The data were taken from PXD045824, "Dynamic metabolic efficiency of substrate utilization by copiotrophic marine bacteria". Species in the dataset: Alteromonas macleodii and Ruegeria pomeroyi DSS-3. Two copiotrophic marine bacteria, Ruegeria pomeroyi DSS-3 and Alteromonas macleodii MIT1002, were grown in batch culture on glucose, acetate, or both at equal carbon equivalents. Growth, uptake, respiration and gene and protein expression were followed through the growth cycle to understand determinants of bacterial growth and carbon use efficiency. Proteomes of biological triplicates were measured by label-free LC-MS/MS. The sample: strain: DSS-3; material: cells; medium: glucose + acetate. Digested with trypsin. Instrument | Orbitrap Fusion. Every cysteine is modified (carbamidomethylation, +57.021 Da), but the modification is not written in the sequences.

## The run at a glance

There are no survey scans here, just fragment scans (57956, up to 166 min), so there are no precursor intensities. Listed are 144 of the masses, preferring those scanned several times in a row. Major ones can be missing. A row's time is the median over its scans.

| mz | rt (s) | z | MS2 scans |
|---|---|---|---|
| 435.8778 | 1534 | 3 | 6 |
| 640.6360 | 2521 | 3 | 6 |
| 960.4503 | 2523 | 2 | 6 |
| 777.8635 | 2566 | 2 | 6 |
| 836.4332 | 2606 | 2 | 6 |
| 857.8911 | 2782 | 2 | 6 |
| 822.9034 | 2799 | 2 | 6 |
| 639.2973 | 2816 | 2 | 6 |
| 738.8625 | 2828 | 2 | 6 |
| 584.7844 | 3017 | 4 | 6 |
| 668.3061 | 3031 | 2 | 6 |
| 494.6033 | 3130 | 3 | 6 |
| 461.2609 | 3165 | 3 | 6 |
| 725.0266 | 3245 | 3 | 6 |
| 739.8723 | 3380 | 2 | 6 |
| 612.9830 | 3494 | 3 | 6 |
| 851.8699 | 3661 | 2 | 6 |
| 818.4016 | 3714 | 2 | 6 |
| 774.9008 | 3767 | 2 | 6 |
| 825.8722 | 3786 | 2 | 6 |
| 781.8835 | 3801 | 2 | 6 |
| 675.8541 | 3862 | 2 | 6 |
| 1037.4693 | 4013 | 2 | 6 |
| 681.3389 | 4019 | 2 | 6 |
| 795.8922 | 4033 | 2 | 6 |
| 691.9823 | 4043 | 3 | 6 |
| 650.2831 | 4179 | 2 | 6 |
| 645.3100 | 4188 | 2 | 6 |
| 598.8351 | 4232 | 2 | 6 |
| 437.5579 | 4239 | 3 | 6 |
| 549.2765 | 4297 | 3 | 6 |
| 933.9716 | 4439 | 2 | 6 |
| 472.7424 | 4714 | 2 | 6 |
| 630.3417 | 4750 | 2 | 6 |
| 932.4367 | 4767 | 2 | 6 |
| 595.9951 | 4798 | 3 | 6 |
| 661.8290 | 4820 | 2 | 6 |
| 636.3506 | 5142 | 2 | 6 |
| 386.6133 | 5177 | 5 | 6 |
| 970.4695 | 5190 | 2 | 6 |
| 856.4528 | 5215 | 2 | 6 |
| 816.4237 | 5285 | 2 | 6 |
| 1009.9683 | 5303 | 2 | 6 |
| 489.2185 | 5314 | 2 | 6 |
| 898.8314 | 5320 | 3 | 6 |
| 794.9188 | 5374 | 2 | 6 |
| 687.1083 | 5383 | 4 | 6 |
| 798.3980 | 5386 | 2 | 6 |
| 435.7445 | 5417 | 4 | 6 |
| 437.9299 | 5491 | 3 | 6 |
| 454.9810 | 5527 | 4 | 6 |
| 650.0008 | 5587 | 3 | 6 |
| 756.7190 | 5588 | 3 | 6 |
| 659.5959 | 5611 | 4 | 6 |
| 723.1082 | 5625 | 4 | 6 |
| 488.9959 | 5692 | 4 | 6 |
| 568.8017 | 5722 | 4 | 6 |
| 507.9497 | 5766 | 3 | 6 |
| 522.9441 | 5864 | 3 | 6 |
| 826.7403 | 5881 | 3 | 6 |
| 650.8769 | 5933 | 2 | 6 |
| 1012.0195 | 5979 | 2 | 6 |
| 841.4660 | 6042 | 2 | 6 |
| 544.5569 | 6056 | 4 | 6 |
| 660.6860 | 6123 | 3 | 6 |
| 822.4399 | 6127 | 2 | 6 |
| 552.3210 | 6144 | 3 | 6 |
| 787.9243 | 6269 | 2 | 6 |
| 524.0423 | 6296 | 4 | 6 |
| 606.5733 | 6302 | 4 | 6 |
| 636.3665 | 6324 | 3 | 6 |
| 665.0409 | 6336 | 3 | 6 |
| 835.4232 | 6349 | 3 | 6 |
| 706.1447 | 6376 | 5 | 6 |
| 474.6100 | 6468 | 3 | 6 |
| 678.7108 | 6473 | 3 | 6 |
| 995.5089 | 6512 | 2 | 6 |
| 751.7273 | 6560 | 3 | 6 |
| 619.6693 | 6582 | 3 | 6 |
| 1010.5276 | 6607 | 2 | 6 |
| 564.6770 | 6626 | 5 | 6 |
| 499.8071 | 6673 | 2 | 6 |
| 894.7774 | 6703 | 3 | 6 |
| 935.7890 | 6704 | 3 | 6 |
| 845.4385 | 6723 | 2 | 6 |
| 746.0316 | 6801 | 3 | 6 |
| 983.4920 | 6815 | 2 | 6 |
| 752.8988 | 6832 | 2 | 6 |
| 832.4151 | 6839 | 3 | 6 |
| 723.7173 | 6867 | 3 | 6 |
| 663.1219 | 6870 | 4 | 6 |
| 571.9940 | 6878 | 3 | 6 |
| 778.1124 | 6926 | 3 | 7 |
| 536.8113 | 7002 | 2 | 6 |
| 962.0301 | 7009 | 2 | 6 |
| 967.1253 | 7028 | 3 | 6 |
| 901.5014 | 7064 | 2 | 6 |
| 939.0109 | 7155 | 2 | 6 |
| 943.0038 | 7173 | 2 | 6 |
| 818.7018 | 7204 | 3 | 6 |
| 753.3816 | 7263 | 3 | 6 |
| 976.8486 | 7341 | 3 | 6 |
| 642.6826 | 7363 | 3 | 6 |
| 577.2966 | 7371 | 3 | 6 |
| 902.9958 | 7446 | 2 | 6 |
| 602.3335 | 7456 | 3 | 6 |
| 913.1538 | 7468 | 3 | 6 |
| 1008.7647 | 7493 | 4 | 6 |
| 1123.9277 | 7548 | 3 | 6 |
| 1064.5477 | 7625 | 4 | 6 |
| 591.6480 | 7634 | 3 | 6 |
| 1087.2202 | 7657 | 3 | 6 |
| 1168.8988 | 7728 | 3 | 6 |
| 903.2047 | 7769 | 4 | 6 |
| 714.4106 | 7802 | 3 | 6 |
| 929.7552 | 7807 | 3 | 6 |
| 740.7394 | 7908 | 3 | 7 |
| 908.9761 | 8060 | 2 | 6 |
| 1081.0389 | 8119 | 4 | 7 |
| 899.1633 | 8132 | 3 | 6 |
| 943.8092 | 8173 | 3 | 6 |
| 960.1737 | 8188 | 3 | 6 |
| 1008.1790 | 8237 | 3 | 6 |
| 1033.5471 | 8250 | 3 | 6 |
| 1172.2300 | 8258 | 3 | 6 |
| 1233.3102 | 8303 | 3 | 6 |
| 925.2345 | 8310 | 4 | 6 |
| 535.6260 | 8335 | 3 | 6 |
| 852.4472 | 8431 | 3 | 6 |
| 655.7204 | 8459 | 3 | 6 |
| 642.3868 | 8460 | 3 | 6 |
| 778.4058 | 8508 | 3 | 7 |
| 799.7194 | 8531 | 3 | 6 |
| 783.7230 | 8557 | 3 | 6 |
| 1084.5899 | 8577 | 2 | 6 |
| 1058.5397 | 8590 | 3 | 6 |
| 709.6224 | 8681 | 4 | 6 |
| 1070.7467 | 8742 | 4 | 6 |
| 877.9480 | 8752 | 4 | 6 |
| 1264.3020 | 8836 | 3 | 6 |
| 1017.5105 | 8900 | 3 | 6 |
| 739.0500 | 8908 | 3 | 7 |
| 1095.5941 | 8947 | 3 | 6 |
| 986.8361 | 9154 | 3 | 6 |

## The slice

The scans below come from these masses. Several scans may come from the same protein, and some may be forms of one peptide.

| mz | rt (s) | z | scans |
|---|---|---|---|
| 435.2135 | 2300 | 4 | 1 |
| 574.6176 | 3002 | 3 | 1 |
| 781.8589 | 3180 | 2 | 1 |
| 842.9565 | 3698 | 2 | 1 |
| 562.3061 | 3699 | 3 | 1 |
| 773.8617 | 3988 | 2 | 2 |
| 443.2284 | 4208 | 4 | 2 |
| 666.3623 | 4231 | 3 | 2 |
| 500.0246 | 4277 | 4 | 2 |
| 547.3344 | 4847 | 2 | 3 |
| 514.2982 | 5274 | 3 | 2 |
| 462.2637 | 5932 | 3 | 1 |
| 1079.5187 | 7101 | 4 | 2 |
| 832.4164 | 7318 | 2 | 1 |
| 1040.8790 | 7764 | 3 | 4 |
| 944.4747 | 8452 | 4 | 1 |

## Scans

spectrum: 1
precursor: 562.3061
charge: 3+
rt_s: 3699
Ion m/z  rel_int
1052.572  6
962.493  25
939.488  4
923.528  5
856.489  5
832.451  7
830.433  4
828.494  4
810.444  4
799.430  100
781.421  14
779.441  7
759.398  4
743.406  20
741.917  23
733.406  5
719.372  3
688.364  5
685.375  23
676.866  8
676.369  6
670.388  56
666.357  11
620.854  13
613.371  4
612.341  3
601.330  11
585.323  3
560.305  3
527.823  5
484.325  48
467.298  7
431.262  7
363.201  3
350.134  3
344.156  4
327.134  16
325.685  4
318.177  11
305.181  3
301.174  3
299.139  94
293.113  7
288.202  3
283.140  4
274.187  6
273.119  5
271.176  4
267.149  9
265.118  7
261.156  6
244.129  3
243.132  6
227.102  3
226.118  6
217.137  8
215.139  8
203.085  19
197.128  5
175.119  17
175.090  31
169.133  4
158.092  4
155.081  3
Peptide: AMIEADRPLKEIGNK
Probability correct: 99%
Also possible: none close
Protein: Porphobilinogen deaminase (hemC, Q5LMB4)
Interpreted peaks: a2 (175.090), b2 (203.085), y2-NH3 (244.129), y2 (261.156), y3 (318.177), y4 (431.262), y9++ (527.823), y5 (560.305), y11-NH3++ (612.341), y11++ (620.854), y6-H2O (670.388), y12-H2O++ (676.369), y12-NH3++ (676.866), y12++ (685.375), y13-NH3++ (733.406), y13++ (741.917)
Likely co-fragmented peptide: RDVLTTGIAASPGAATGK, charge 3, m/z 562.64; its peaks: y3 (305.181), y7 (601.330), y8 (688.364), b7 (743.406), y9 (759.398), y10 (830.433), b8 (856.489)

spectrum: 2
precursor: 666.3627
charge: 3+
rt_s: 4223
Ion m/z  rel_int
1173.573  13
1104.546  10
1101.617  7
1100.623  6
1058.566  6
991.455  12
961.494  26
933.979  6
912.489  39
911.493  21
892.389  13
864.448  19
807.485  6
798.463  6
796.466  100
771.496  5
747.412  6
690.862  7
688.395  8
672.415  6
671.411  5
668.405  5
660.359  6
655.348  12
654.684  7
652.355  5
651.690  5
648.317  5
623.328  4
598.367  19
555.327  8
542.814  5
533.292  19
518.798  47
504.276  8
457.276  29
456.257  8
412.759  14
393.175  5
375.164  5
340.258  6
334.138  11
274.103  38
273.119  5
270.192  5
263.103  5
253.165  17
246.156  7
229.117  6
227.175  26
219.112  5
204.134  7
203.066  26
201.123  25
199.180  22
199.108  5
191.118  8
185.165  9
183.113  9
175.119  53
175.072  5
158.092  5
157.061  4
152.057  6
Peptide: LRGEVLRPDGSEAITLDR
Probability correct: 99%
Also possible: none close
Protein: Porphobilinogen deaminase (hemC, Q5LMB4)
Interpreted peaks: y1-NH3 (158.092), y1 (175.119), b2-NH3 (253.165), b2 (270.192), y2-NH3 (273.119), internal-GSE (274.103), b7++ (412.759), b4 (456.257), y4 (504.276), b9++ (518.798), b5 (555.327), b12++ (655.348), precursor-H2O+++ (660.359), b6 (668.405), y6 (688.395), b13++ (690.862), b14++ (747.412), b7-NH3 (807.485), y16++ (864.448), y17-NH3++ (933.979), y9 (961.494), y11 (1173.573)

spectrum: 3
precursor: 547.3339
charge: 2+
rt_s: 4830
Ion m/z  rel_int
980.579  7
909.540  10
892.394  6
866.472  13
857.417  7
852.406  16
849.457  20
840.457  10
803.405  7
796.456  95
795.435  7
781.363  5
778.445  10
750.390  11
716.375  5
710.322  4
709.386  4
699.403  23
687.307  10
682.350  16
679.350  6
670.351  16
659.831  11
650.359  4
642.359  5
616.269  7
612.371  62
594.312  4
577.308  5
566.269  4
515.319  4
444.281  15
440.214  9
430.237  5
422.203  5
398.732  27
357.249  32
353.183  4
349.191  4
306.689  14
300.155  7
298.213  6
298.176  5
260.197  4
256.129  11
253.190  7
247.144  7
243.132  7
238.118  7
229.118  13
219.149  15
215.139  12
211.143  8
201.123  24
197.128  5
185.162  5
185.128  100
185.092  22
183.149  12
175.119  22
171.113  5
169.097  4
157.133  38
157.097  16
Peptide: IALPSPASPLK
Probability correct: 99%
Also possible: none close
Protein: Porphobilinogen deaminase (hemC, Q5LMB4)
Interpreted peaks: internal-PS-CO (157.097), a2 (157.133), internal-PA (169.097), internal-LP-CO (183.149), internal-PS (185.092), b2 (185.128), internal-LP (211.143), internal-SPA-H2O (238.118), internal-SPA (256.129), y2 (260.197), y6-NH3++ (298.176), b3 (298.213), y6++ (306.689), internal-PSPA (353.183), y3 (357.249), y8++ (398.732), internal-PSPAS (440.214), y4 (444.281), y5 (515.319), y6 (612.371), y7 (699.403), y8-H2O (778.445), y8 (796.456), y9 (909.540), y10 (980.579)

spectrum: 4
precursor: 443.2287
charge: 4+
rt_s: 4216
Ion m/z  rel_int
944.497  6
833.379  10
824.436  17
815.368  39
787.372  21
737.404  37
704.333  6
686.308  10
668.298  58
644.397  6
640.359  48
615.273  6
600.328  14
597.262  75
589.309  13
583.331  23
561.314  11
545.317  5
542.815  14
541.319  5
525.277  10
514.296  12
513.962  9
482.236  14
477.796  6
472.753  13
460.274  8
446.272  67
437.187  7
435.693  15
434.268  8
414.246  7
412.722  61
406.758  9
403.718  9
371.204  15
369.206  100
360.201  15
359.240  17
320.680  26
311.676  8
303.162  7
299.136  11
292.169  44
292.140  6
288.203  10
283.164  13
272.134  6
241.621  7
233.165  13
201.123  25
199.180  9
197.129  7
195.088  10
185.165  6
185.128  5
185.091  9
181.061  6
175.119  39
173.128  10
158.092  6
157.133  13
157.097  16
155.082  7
Peptide: EDVRDAFISPGHSAIR
Probability correct: 99%
Also possible: none close
Protein: Porphobilinogen deaminase (hemC, Q5LMB4)
Interpreted peaks: internal-PG (155.082), internal-SP-CO (157.097), internal-AI-CO (157.133), y1-NH3 (158.092), internal-IS-CO (173.128), y1 (175.119), internal-SP (185.091), internal-AI (185.128), internal-GH (195.088), internal-IS (201.123), b4-H2O++ (241.621), internal-RD (272.134), y5-H2O++ (283.164), y2 (288.203), internal-PGH (292.140), y5++ (292.169), b5-H2O++ (299.136), y6-H2O++ (311.676), y6++ (320.680), y3 (359.240), y7-H2O++ (360.201), y7++ (369.206), internal-DVR (371.204), y8-H2O++ (403.718), y8++ (412.722), y4 (446.272), b4-H2O (482.236), y5 (583.331), b5-H2O (597.262), b5 (615.273), b6-H2O (668.298), b6 (686.308), y7 (737.404), b7-H2O (815.368), y8 (824.436), b7 (833.379)

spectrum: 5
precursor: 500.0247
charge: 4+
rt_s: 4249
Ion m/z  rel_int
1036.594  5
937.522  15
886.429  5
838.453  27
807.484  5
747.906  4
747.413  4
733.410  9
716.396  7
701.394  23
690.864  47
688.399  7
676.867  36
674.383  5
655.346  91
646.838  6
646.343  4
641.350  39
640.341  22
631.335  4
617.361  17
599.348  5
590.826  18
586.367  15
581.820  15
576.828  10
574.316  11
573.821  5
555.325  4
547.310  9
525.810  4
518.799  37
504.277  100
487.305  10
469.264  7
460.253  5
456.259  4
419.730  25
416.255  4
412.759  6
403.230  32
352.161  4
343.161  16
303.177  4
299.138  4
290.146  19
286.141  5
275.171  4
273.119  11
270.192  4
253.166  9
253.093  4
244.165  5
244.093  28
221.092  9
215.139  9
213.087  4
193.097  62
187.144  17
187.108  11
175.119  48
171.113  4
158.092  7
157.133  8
The same neutral mass as scan 2, in a different charge state and at about the same time. Recurring here: that scan's b7++, b9++, b12++, b13++, b14++, y1, y4 and y6.
Peptide: LRGEVLRPDGSEAITLDR
Probability correct: 99%
Also possible: none close
Protein: Porphobilinogen deaminase (hemC, Q5LMB4)
Interpreted peaks: y1-NH3 (158.092), y1 (175.119), internal-IT-CO (187.144), internal-PD (213.087), internal-IT (215.139), b2-NH3 (253.166), b2 (270.192), y2-NH3 (273.119), internal-GEV (286.141), y2 (290.146), y3 (403.230), b7++ (412.759), b4 (456.259), y4 (504.277), b9++ (518.799), b10++ (547.310), b5 (555.325), b11-H2O++ (581.820), b11++ (590.826), y5-H2O (599.348), y5 (617.361), b12-H2O++ (646.343), b12-NH3++ (646.838), b12++ (655.346), y6 (688.399), b13++ (690.864), b14++ (747.413), b7-NH3 (807.484), b9 (1036.594)
Likely co-fragmented peptide: GYDQVVHDVAIQR, charge 3, m/z 500.59; its peaks: b2 (221.092), y2 (303.177), y5 (586.367), y6 (701.394), y7 (838.453), y8 (937.522)

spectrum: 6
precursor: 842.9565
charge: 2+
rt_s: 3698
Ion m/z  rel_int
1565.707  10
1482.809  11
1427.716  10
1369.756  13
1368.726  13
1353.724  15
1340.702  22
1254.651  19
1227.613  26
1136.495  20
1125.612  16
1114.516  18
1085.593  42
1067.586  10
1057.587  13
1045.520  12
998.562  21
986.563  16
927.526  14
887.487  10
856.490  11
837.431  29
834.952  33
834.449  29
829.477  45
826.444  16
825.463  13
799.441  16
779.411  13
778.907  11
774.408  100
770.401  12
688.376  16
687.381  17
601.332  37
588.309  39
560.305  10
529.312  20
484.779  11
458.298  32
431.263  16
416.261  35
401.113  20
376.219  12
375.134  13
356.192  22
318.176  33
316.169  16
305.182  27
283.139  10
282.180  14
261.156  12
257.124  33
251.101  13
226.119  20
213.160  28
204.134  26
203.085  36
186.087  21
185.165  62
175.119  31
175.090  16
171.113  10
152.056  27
Same neutral mass as scan 1, at another charge and at about the same time. The peaks in common include that scan's b2, y2, y3, y4 and y5.
Peptide: AMIEADRPLKEIGNK
Probability correct: 90%
Also possible: none close
Protein: Porphobilinogen deaminase (hemC, Q5LMB4)
Interpreted peaks: a2 (175.090), b2 (203.085), y2 (261.156), b3 (316.169), y3 (318.176), y4 (431.263), y5 (560.305), precursor-NH3++ (834.449), precursor-NH3++ iso1 (834.952), b10 (1125.612), b11 (1254.651), y12 (1369.756), y13 (1482.809)
Likely co-fragmented peptide: RDVLTTGIAASPGAATGK, charge 2, m/z 843.46; its peaks: y2 (204.134), y3 (305.182), y4 (376.219), y7 (601.332), b8 (856.490), b9 (927.526), b10 (998.562), b11 (1085.593)

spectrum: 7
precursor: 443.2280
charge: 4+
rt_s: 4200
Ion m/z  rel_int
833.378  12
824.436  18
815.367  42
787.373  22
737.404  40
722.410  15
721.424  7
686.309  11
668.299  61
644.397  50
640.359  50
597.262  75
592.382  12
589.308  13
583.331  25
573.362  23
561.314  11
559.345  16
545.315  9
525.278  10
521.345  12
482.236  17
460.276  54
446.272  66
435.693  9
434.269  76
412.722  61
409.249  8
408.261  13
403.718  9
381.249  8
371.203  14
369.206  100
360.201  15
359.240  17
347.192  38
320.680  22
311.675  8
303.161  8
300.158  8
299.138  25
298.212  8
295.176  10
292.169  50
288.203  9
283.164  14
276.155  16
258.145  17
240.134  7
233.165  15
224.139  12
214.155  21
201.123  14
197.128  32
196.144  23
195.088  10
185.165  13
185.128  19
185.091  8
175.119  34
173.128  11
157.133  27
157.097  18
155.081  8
Same precursor as scan 4 and at about the same time. Shared peaks include scan 4's y4, y5, y5++, y6++, y7, y7++, y8 and y8++.
Peptide: EDVRDAFISPGHSAIR
Probability correct: 99%
Also possible: none close
Protein: Porphobilinogen deaminase (hemC, Q5LMB4)
Interpreted peaks: internal-PG (155.081), internal-SP-CO (157.097), internal-AI-CO (157.133), internal-IS-CO (173.128), y1 (175.119), internal-SP (185.091), internal-AI (185.128), internal-GH (195.088), internal-IS (201.123), y5-H2O++ (283.164), y2 (288.203), y5++ (292.169), b5-H2O++ (299.138), y6-H2O++ (311.675), y6++ (320.680), y3 (359.240), y7-H2O++ (360.201), y7++ (369.206), internal-DVR (371.203), y8-H2O++ (403.718), y8++ (412.722), y4 (446.272), b4-H2O (482.236), y5 (583.331), b5-H2O (597.262), b6-H2O (668.299), b6 (686.309), y7 (737.404), b7-H2O (815.367), y8 (824.436), b7 (833.378)
Likely co-fragmented peptide: QLALLAEK, charge 2, m/z 443.27; its peaks: y2 (276.155), y3 (347.192), y4 (460.276), y5 (573.362), y6 (644.397)

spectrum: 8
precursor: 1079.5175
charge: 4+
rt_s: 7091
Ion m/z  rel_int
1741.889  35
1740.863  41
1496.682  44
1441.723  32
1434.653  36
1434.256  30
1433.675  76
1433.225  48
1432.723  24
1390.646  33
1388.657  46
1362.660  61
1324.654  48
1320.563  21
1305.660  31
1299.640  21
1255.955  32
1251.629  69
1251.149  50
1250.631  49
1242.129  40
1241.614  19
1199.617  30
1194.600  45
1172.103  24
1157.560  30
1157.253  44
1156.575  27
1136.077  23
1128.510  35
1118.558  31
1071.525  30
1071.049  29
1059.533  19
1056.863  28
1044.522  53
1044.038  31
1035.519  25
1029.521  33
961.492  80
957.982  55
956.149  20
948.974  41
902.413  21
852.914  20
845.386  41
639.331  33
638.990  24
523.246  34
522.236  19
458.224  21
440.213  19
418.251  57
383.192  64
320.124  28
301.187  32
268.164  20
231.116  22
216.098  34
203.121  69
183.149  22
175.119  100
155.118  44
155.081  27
Peptide: no confident match

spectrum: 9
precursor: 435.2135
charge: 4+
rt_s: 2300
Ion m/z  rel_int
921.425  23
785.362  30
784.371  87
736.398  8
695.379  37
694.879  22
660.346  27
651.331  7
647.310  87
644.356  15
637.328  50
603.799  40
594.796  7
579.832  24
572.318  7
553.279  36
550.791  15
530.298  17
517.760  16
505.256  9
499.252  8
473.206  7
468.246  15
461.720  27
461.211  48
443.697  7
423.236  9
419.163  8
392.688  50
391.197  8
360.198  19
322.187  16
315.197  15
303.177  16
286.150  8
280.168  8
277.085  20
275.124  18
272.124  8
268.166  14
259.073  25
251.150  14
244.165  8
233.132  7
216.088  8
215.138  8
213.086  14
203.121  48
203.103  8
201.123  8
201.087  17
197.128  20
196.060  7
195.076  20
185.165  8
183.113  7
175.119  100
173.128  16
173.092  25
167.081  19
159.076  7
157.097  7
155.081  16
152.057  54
Peptide: AAEM(+15.99)LTAIHHGETGQR
Probability correct: 99%
Also possible: none close
Protein: Porphobilinogen deaminase (hemC, Q5LMB4)
Interpreted peaks: internal-TA-H2O (155.081), internal-TG (159.076), internal-TA (173.092), y1 (175.119), internal-LT-H2O (197.128), internal-AE (201.087), internal-LT (215.138), internal-IH (251.150), internal-EM(+15.99)-H2O (259.073), b3 (272.124), internal-HH (275.124), internal-EM(+15.99) (277.085), y2-NH3 (286.150), y2 (303.177), internal-AIH (322.187), y3 (360.198), y7++ (392.688), b4 (419.163), internal-TAIH (423.236), y8++ (461.211), b5-CH4SO (468.246), y9++ (517.760), y10++ (553.279), y11-H2O++ (594.796), y11++ (603.799), y6 (647.310), y12-H2O++ (651.331), y12++ (660.346), y7 (784.371), y8 (921.425)

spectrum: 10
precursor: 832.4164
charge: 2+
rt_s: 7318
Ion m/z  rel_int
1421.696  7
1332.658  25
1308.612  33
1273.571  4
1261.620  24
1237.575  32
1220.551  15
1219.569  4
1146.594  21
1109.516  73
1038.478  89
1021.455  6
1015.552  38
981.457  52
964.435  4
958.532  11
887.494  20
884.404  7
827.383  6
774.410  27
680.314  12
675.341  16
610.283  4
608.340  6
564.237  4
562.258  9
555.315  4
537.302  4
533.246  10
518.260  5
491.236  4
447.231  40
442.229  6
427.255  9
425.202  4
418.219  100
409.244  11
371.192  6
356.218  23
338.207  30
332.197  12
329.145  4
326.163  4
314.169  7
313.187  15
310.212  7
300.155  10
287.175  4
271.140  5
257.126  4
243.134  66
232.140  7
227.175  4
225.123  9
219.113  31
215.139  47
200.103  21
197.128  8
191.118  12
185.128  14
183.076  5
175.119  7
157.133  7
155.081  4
Peptide: ELLAQAGPGFFDWRG
Probability correct: 99%
Also possible: none close
Protein: Porphobilinogen deaminase (hemC, Q5LMB4)
Interpreted peaks: internal-GP (155.081), internal-LA-CO (157.133), internal-LA (185.128), internal-AQ (200.103), a2 (215.139), b2-H2O (225.123), internal-LL (227.175), y2 (232.140), b2 (243.134), internal-QAG (257.126), internal-AQA (271.140), internal-LAQ (313.187), b3-H2O (338.207), b3 (356.218), b4-H2O (409.244), y3 (418.219), b4 (427.255), y8++ (491.236), y4 (533.246), b5-H2O (537.302), b5 (555.315), b6-H2O (608.340), y11-H2O++ (610.283), y5 (680.314), y6 (827.383), y7 (884.404), y8-NH3 (964.435), y8 (981.457), y9-NH3 (1021.455), y9 (1038.478), y10 (1109.516), y11-H2O (1219.569), y11-NH3 (1220.551), y11 (1237.575), y12 (1308.612), y13 (1421.696)
Likely co-fragmented peptide: FAIADMGAIVLDGSGAR, charge 2, m/z 832.43; its peaks: y1 (175.119), b2 (219.113), b3 (332.197), y5 (447.231), b5 (518.260), y6 (562.258), y7 (675.341), y8 (774.410), y9 (887.494), y10 (958.532), y11 (1015.552), y12 (1146.594), y13 (1261.620), y14 (1332.658)

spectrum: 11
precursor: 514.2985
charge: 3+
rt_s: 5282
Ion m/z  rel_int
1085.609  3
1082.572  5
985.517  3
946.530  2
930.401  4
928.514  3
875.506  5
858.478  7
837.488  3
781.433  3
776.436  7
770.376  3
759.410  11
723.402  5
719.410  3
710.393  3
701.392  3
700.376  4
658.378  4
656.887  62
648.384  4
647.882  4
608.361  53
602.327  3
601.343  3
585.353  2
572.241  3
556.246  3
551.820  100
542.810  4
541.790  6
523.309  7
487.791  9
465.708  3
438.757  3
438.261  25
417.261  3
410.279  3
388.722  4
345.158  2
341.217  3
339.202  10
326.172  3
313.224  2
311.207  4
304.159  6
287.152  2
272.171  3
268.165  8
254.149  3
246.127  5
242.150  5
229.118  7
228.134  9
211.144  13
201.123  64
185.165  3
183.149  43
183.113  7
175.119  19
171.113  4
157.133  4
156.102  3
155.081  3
Peptide: DLPLGAVVGTSSLRR
Probability correct: 99%
Also possible: none close
Protein: Porphobilinogen deaminase (hemC, Q5LMB4)
Interpreted peaks: internal-LG (171.113), y1 (175.119), internal-LP-CO (183.149), a2 (201.123), internal-LP (211.144), internal-GAV (228.134), b2 (229.118), internal-LGA (242.150), internal-PLG (268.165), b3 (326.172), internal-PLGA (339.202), internal-LGAV (341.217), y7++ (388.722), y8++ (438.261), y9++ (487.791), y10++ (523.309), y11-H2O++ (542.810), y11++ (551.820), y5-NH3 (601.343), y12++ (608.361), y13-H2O++ (647.882), y13-H2O++ iso1 (648.384), y13++ (656.887), y6 (719.410), y7-NH3 (759.410), y7 (776.436), y8-NH3 (858.478), y8 (875.506), y11-NH3 (1085.609)

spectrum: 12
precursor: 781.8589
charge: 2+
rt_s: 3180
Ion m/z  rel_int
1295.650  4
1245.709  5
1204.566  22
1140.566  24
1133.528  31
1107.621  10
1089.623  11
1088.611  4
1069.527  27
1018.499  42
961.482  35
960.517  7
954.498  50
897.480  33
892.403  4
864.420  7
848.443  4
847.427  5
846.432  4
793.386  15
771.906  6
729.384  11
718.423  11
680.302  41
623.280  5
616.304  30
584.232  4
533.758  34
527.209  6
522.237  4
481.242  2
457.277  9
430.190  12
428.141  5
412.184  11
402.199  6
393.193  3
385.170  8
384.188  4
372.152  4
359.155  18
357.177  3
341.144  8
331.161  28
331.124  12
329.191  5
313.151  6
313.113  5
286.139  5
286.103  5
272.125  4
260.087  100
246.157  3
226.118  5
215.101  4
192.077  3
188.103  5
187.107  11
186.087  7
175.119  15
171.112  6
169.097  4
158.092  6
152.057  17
Peptide: SGDVADGPALGTEM(+15.99)AR
Probability correct: 99%
Also possible: none close
Protein: Porphobilinogen deaminase (hemC, Q5LMB4)
Interpreted peaks: y1-NH3 (158.092), internal-PA (169.097), internal-VA (171.112), y1 (175.119), internal-DV-CO (187.107), internal-DV (215.101), internal-GPA (226.118), y2 (246.157), b3 (260.087), internal-GDV (272.125), internal-DVA (286.139), y3-CH4SO (329.191), a4 (331.161), b4-H2O (341.144), b4 (359.155), y3 (393.193), a5 (402.199), b5-H2O (412.184), b5 (430.190), y9++ (481.242), y4 (522.237), b6-H2O (527.209), b7-H2O (584.232), y6-CH4SO (616.304), y5 (623.280), y6 (680.302), y7-CH4SO (729.384), y7 (793.386), y8 (864.420), y9-CH4SO (897.480), y10-CH4SO (954.498), y9 (961.482), y10 (1018.499), y11-CH4SO (1069.527), y11 (1133.528), y12-CH4SO (1140.566), y12 (1204.566)

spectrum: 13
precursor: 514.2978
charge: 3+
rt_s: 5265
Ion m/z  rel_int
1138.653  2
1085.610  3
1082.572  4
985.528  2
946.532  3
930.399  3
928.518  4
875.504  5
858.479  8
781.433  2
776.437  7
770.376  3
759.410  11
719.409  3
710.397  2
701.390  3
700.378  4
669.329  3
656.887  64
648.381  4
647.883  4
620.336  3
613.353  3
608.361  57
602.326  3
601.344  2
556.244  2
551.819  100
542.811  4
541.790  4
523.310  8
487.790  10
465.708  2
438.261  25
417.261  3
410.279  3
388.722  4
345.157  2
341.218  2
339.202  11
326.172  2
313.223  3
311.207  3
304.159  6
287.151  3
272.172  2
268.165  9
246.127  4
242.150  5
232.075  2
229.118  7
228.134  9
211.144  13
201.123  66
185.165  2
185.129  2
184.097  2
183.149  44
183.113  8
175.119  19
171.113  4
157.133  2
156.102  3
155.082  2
The same precursor as scan 11 and at about the same time. The peaks in common include that scan's y7++, y8, y8++, y9++, y10++, y11++, y12++ and y13++.
Peptide: DLPLGAVVGTSSLRR
Probability correct: 99%
Also possible: none close
Protein: Porphobilinogen deaminase (hemC, Q5LMB4)
Interpreted peaks: internal-LG (171.113), y1 (175.119), internal-LP-CO (183.149), a2 (201.123), internal-LP (211.144), internal-GAV (228.134), b2 (229.118), internal-LGA (242.150), internal-PLG (268.165), b3 (326.172), internal-PLGA (339.202), internal-LGAV (341.218), y7++ (388.722), y8++ (438.261), y9++ (487.790), y10++ (523.310), y11-H2O++ (542.811), y11++ (551.819), y5-NH3 (601.344), y12++ (608.361), y13-H2O++ (647.883), y13-H2O++ iso1 (648.381), y13++ (656.887), y6 (719.409), y7-NH3 (759.410), y7 (776.437), y8-NH3 (858.479), y8 (875.504), y11-NH3 (1085.610)

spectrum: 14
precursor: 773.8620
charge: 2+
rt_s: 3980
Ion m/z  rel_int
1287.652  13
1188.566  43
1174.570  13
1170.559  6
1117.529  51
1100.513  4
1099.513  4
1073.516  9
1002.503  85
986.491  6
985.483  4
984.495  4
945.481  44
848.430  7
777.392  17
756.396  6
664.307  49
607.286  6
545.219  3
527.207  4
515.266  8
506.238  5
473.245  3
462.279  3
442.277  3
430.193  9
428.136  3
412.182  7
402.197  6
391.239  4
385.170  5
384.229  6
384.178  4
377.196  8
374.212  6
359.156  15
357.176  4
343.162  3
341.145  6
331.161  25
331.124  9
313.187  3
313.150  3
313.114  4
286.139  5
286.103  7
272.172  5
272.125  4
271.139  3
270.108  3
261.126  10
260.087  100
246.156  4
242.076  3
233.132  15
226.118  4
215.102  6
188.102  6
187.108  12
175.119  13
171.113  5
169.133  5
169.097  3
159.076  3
Compared with scan 12, this peptide measures about 15.99 Da lighter. Shared peaks include that scan's b3, b4, b5, y1 and y2. Shifted by that mass: that scan's y3 to 377.196, y4 to 506.238, y5 to 607.286, y6 to 664.307, y7 to 777.392.
Peptide: SGDVADGPALGTEMAR
Probability correct: 99%
Also possible: none close
Protein: Porphobilinogen deaminase (hemC, Q5LMB4)
Interpreted peaks: internal-GT (159.076), internal-PA (169.097), internal-VA (171.113), y1 (175.119), internal-DV-CO (187.108), internal-DV (215.102), internal-GPA (226.118), b3-H2O (242.076), y2 (246.156), b3 (260.087), internal-DGP (270.108), internal-GDV (272.125), internal-DVA (286.139), a4 (331.161), b4-H2O (341.145), internal-GDVA (343.162), b4 (359.156), y3 (377.196), a5 (402.197), b5-H2O (412.182), b5 (430.193), y9++ (473.245), y4 (506.238), b6-H2O (527.207), b6 (545.219), y5 (607.286), y6 (664.307), y7 (777.392), y8 (848.430), y9 (945.481), y10-H2O (984.495), y10-NH3 (985.483), y10 (1002.503), y11-H2O (1099.513), y11-H2O iso1 (1100.513), y11 (1117.529), y12-H2O (1170.559), y12 (1188.566)

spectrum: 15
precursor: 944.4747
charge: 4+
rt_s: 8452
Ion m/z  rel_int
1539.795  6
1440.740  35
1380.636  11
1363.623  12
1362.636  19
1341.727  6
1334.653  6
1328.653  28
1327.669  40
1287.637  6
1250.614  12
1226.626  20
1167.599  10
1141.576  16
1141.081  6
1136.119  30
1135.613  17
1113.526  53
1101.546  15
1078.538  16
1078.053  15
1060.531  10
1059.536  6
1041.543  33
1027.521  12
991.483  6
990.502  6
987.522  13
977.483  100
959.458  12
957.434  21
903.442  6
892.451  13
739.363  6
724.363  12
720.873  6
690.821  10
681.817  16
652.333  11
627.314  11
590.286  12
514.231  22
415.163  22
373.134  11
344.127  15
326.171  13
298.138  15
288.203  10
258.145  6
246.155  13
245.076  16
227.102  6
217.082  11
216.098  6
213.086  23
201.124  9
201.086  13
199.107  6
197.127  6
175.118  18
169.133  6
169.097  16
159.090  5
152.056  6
Peptide: no peptide assigned

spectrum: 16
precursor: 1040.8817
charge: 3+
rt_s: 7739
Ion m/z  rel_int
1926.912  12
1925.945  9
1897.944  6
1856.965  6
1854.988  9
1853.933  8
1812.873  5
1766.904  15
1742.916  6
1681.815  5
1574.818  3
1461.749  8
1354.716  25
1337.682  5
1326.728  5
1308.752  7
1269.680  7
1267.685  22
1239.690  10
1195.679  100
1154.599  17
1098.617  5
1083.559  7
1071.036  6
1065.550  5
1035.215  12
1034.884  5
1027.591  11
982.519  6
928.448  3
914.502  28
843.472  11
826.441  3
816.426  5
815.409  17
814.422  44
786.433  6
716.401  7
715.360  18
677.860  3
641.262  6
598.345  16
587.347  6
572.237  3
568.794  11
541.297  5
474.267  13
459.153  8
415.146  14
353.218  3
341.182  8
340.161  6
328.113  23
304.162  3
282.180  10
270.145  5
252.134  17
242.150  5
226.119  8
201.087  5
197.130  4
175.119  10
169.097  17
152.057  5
Peptide: RLNMAEVPATAISPDDMLPAIAQGAIGIER
Probability correct: 99%
Also possible: none close
Protein: Porphobilinogen deaminase (hemC, Q5LMB4)
Interpreted peaks: internal-PA (169.097), y1 (175.119), internal-VP (197.130), internal-AE (201.087), internal-GAI (242.150), internal-PAT-H2O (252.134), internal-PAT (270.145), internal-LPA (282.180), y2 (304.162), internal-PDD (328.113), internal-PATA (341.182), internal-PAIA (353.218), internal-SPDD (415.146), internal-PDDM (459.153), y4 (474.267), y11-NH3++ (541.297), b11-H2O++ (568.794), internal-PDDML (572.237), y5 (587.347), y12++ (598.345), b13++ (677.860), b6 (715.360), a7 (786.433), b7 (814.422), y8-NH3 (826.441), y8 (843.472), y9 (914.502), b9 (982.519), y10 (1027.591), precursor-H2O+++ (1034.884), precursor-NH3+++ (1035.215), b10-H2O (1065.550), b10 (1083.559), y11 (1098.617), b11 (1154.599), y12 (1195.679), a12 (1239.690), b12 (1267.685), y13 (1308.752), b13-NH3 (1337.682), b13 (1354.716), b16 (1681.815), y17 (1766.904), b17 (1812.873), y18 (1853.933), a18 (1897.944), b18 (1925.945)

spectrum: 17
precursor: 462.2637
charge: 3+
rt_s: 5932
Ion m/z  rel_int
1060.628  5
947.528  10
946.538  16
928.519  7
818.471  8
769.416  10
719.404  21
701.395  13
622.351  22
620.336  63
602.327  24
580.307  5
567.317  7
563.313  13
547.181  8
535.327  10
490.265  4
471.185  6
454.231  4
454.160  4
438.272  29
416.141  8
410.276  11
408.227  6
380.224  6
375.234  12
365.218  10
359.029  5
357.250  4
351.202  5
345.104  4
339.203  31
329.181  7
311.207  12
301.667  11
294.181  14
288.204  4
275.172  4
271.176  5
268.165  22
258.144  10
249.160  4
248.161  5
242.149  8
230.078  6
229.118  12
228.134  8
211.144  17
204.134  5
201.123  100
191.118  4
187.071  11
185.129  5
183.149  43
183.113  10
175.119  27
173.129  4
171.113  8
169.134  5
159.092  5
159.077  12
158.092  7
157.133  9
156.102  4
Relative to scan 13, this peptide measures about 156.10 Da lighter. The peaks in common include that scan's b2 and y1. Moved by the same mass: that scan's y6 to 563.313 (y5 here), y7 to 620.336 (y6 here), y8 to 719.404 (y7 here).
Peptide: DLPLGAVVGTSSLR
Probability correct: 99%
Also possible: none close
Protein: Porphobilinogen deaminase (hemC, Q5LMB4)
Interpreted peaks: y1-NH3 (158.092), internal-GT (159.077), internal-LG (171.113), y1 (175.119), internal-LP-CO (183.149), a2 (201.123), internal-LP (211.144), internal-GAV (228.134), b2 (229.118), internal-LGA (242.149), internal-VGT (258.144), internal-PLG (268.165), y2-NH3 (271.176), y2 (288.204), y6-H2O++ (301.667), internal-PLGA (339.203), y7-H2O++ (351.202), y3 (375.234), internal-PLGAV (438.272), y5 (563.313), b6 (567.317), y6-H2O (602.327), y6 (620.336), y7-H2O (701.395), y7 (719.404), y8 (818.471), y10-H2O (928.519), y10 (946.538)

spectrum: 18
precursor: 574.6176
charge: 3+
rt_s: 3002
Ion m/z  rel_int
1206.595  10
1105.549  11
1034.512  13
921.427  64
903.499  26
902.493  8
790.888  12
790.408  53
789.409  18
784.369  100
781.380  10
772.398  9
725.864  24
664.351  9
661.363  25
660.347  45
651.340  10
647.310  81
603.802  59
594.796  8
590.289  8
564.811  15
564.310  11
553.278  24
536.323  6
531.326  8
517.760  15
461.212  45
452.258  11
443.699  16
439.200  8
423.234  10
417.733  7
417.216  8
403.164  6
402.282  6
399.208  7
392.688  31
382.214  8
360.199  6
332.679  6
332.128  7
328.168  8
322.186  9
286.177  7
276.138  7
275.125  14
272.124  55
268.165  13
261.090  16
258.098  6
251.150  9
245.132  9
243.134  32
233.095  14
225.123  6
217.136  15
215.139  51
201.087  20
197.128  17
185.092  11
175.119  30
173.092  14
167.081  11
Compared with scan 9, this peptide measures about 15.99 Da lighter. The peaks in common include that scan's y7, y7++, y8, y8++, y9++, y10++, y11++ and y12++. Moved by the same mass: scan 9's b4 to 403.164.
Peptide: AAEMLTAIHHGETGQR
Probability correct: 99%
Also possible: none close
Protein: Porphobilinogen deaminase (hemC, Q5LMB4)
Interpreted peaks: internal-TA (173.092), y1 (175.119), internal-LT-H2O (197.128), internal-AE (201.087), internal-LT (215.139), internal-ML-CO (217.136), internal-EM-CO (233.095), internal-ML (245.132), internal-IH (251.150), internal-EM (261.090), internal-LTA-H2O (268.165), b3 (272.124), internal-HH (275.125), internal-LTA (286.177), internal-AIH (322.186), internal-AEM (332.128), y3 (360.199), y7++ (392.688), b4 (403.164), internal-MLTA (417.216), internal-TAIH (423.234), y8++ (461.212), y9++ (517.760), y10++ (553.278), y5 (590.289), y11-H2O++ (594.796), y11++ (603.802), y6 (647.310), y12-H2O++ (651.340), y12++ (660.347), y13++ (725.864), y14-H2O++ (781.380), y7 (784.369), y8 (921.427), y9 (1034.512), y10 (1105.549), y11 (1206.595)

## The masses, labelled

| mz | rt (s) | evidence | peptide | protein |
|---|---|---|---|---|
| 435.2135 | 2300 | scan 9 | AAEM(+15.99)LTAIHHGETGQR | hemC |
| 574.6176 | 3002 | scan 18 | AAEMLTAIHHGETGQR | hemC |
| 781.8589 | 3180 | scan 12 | SGDVADGPALGTEM(+15.99)AR | hemC |
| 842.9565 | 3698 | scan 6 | AMIEADRPLKEIGNK | hemC |
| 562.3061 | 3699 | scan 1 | AMIEADRPLKEIGNK | hemC |
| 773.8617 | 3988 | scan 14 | SGDVADGPALGTEMAR | hemC |
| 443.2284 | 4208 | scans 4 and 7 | EDVRDAFISPGHSAIR | hemC |
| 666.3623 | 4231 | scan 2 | LRGEVLRPDGSEAITLDR | hemC |
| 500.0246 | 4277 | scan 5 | LRGEVLRPDGSEAITLDR | hemC |
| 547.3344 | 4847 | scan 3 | IALPSPASPLK | hemC |
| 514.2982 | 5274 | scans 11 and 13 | DLPLGAVVGTSSLRR | hemC |
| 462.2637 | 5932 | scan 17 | DLPLGAVVGTSSLR | hemC |
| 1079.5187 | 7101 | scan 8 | unassigned | - |
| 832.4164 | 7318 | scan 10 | ELLAQAGPGFFDWRG | hemC |
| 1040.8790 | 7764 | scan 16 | RLNMAEVPATAISPDDMLPAIAQGAIGIER | hemC |
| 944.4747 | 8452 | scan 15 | unassigned | - |

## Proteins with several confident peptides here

- Scans 1, 2, 3, 4, 5, 6, 7, 9, 10, 11, 12, 13, 14, 16, 17 and 18: 10 peptides of Porphobilinogen deaminase (hemC, Q5LMB4). These scans cover residues 3-13, 57-71, 114-144, 188-217, 224-239 and 271-319 of its 319 residues.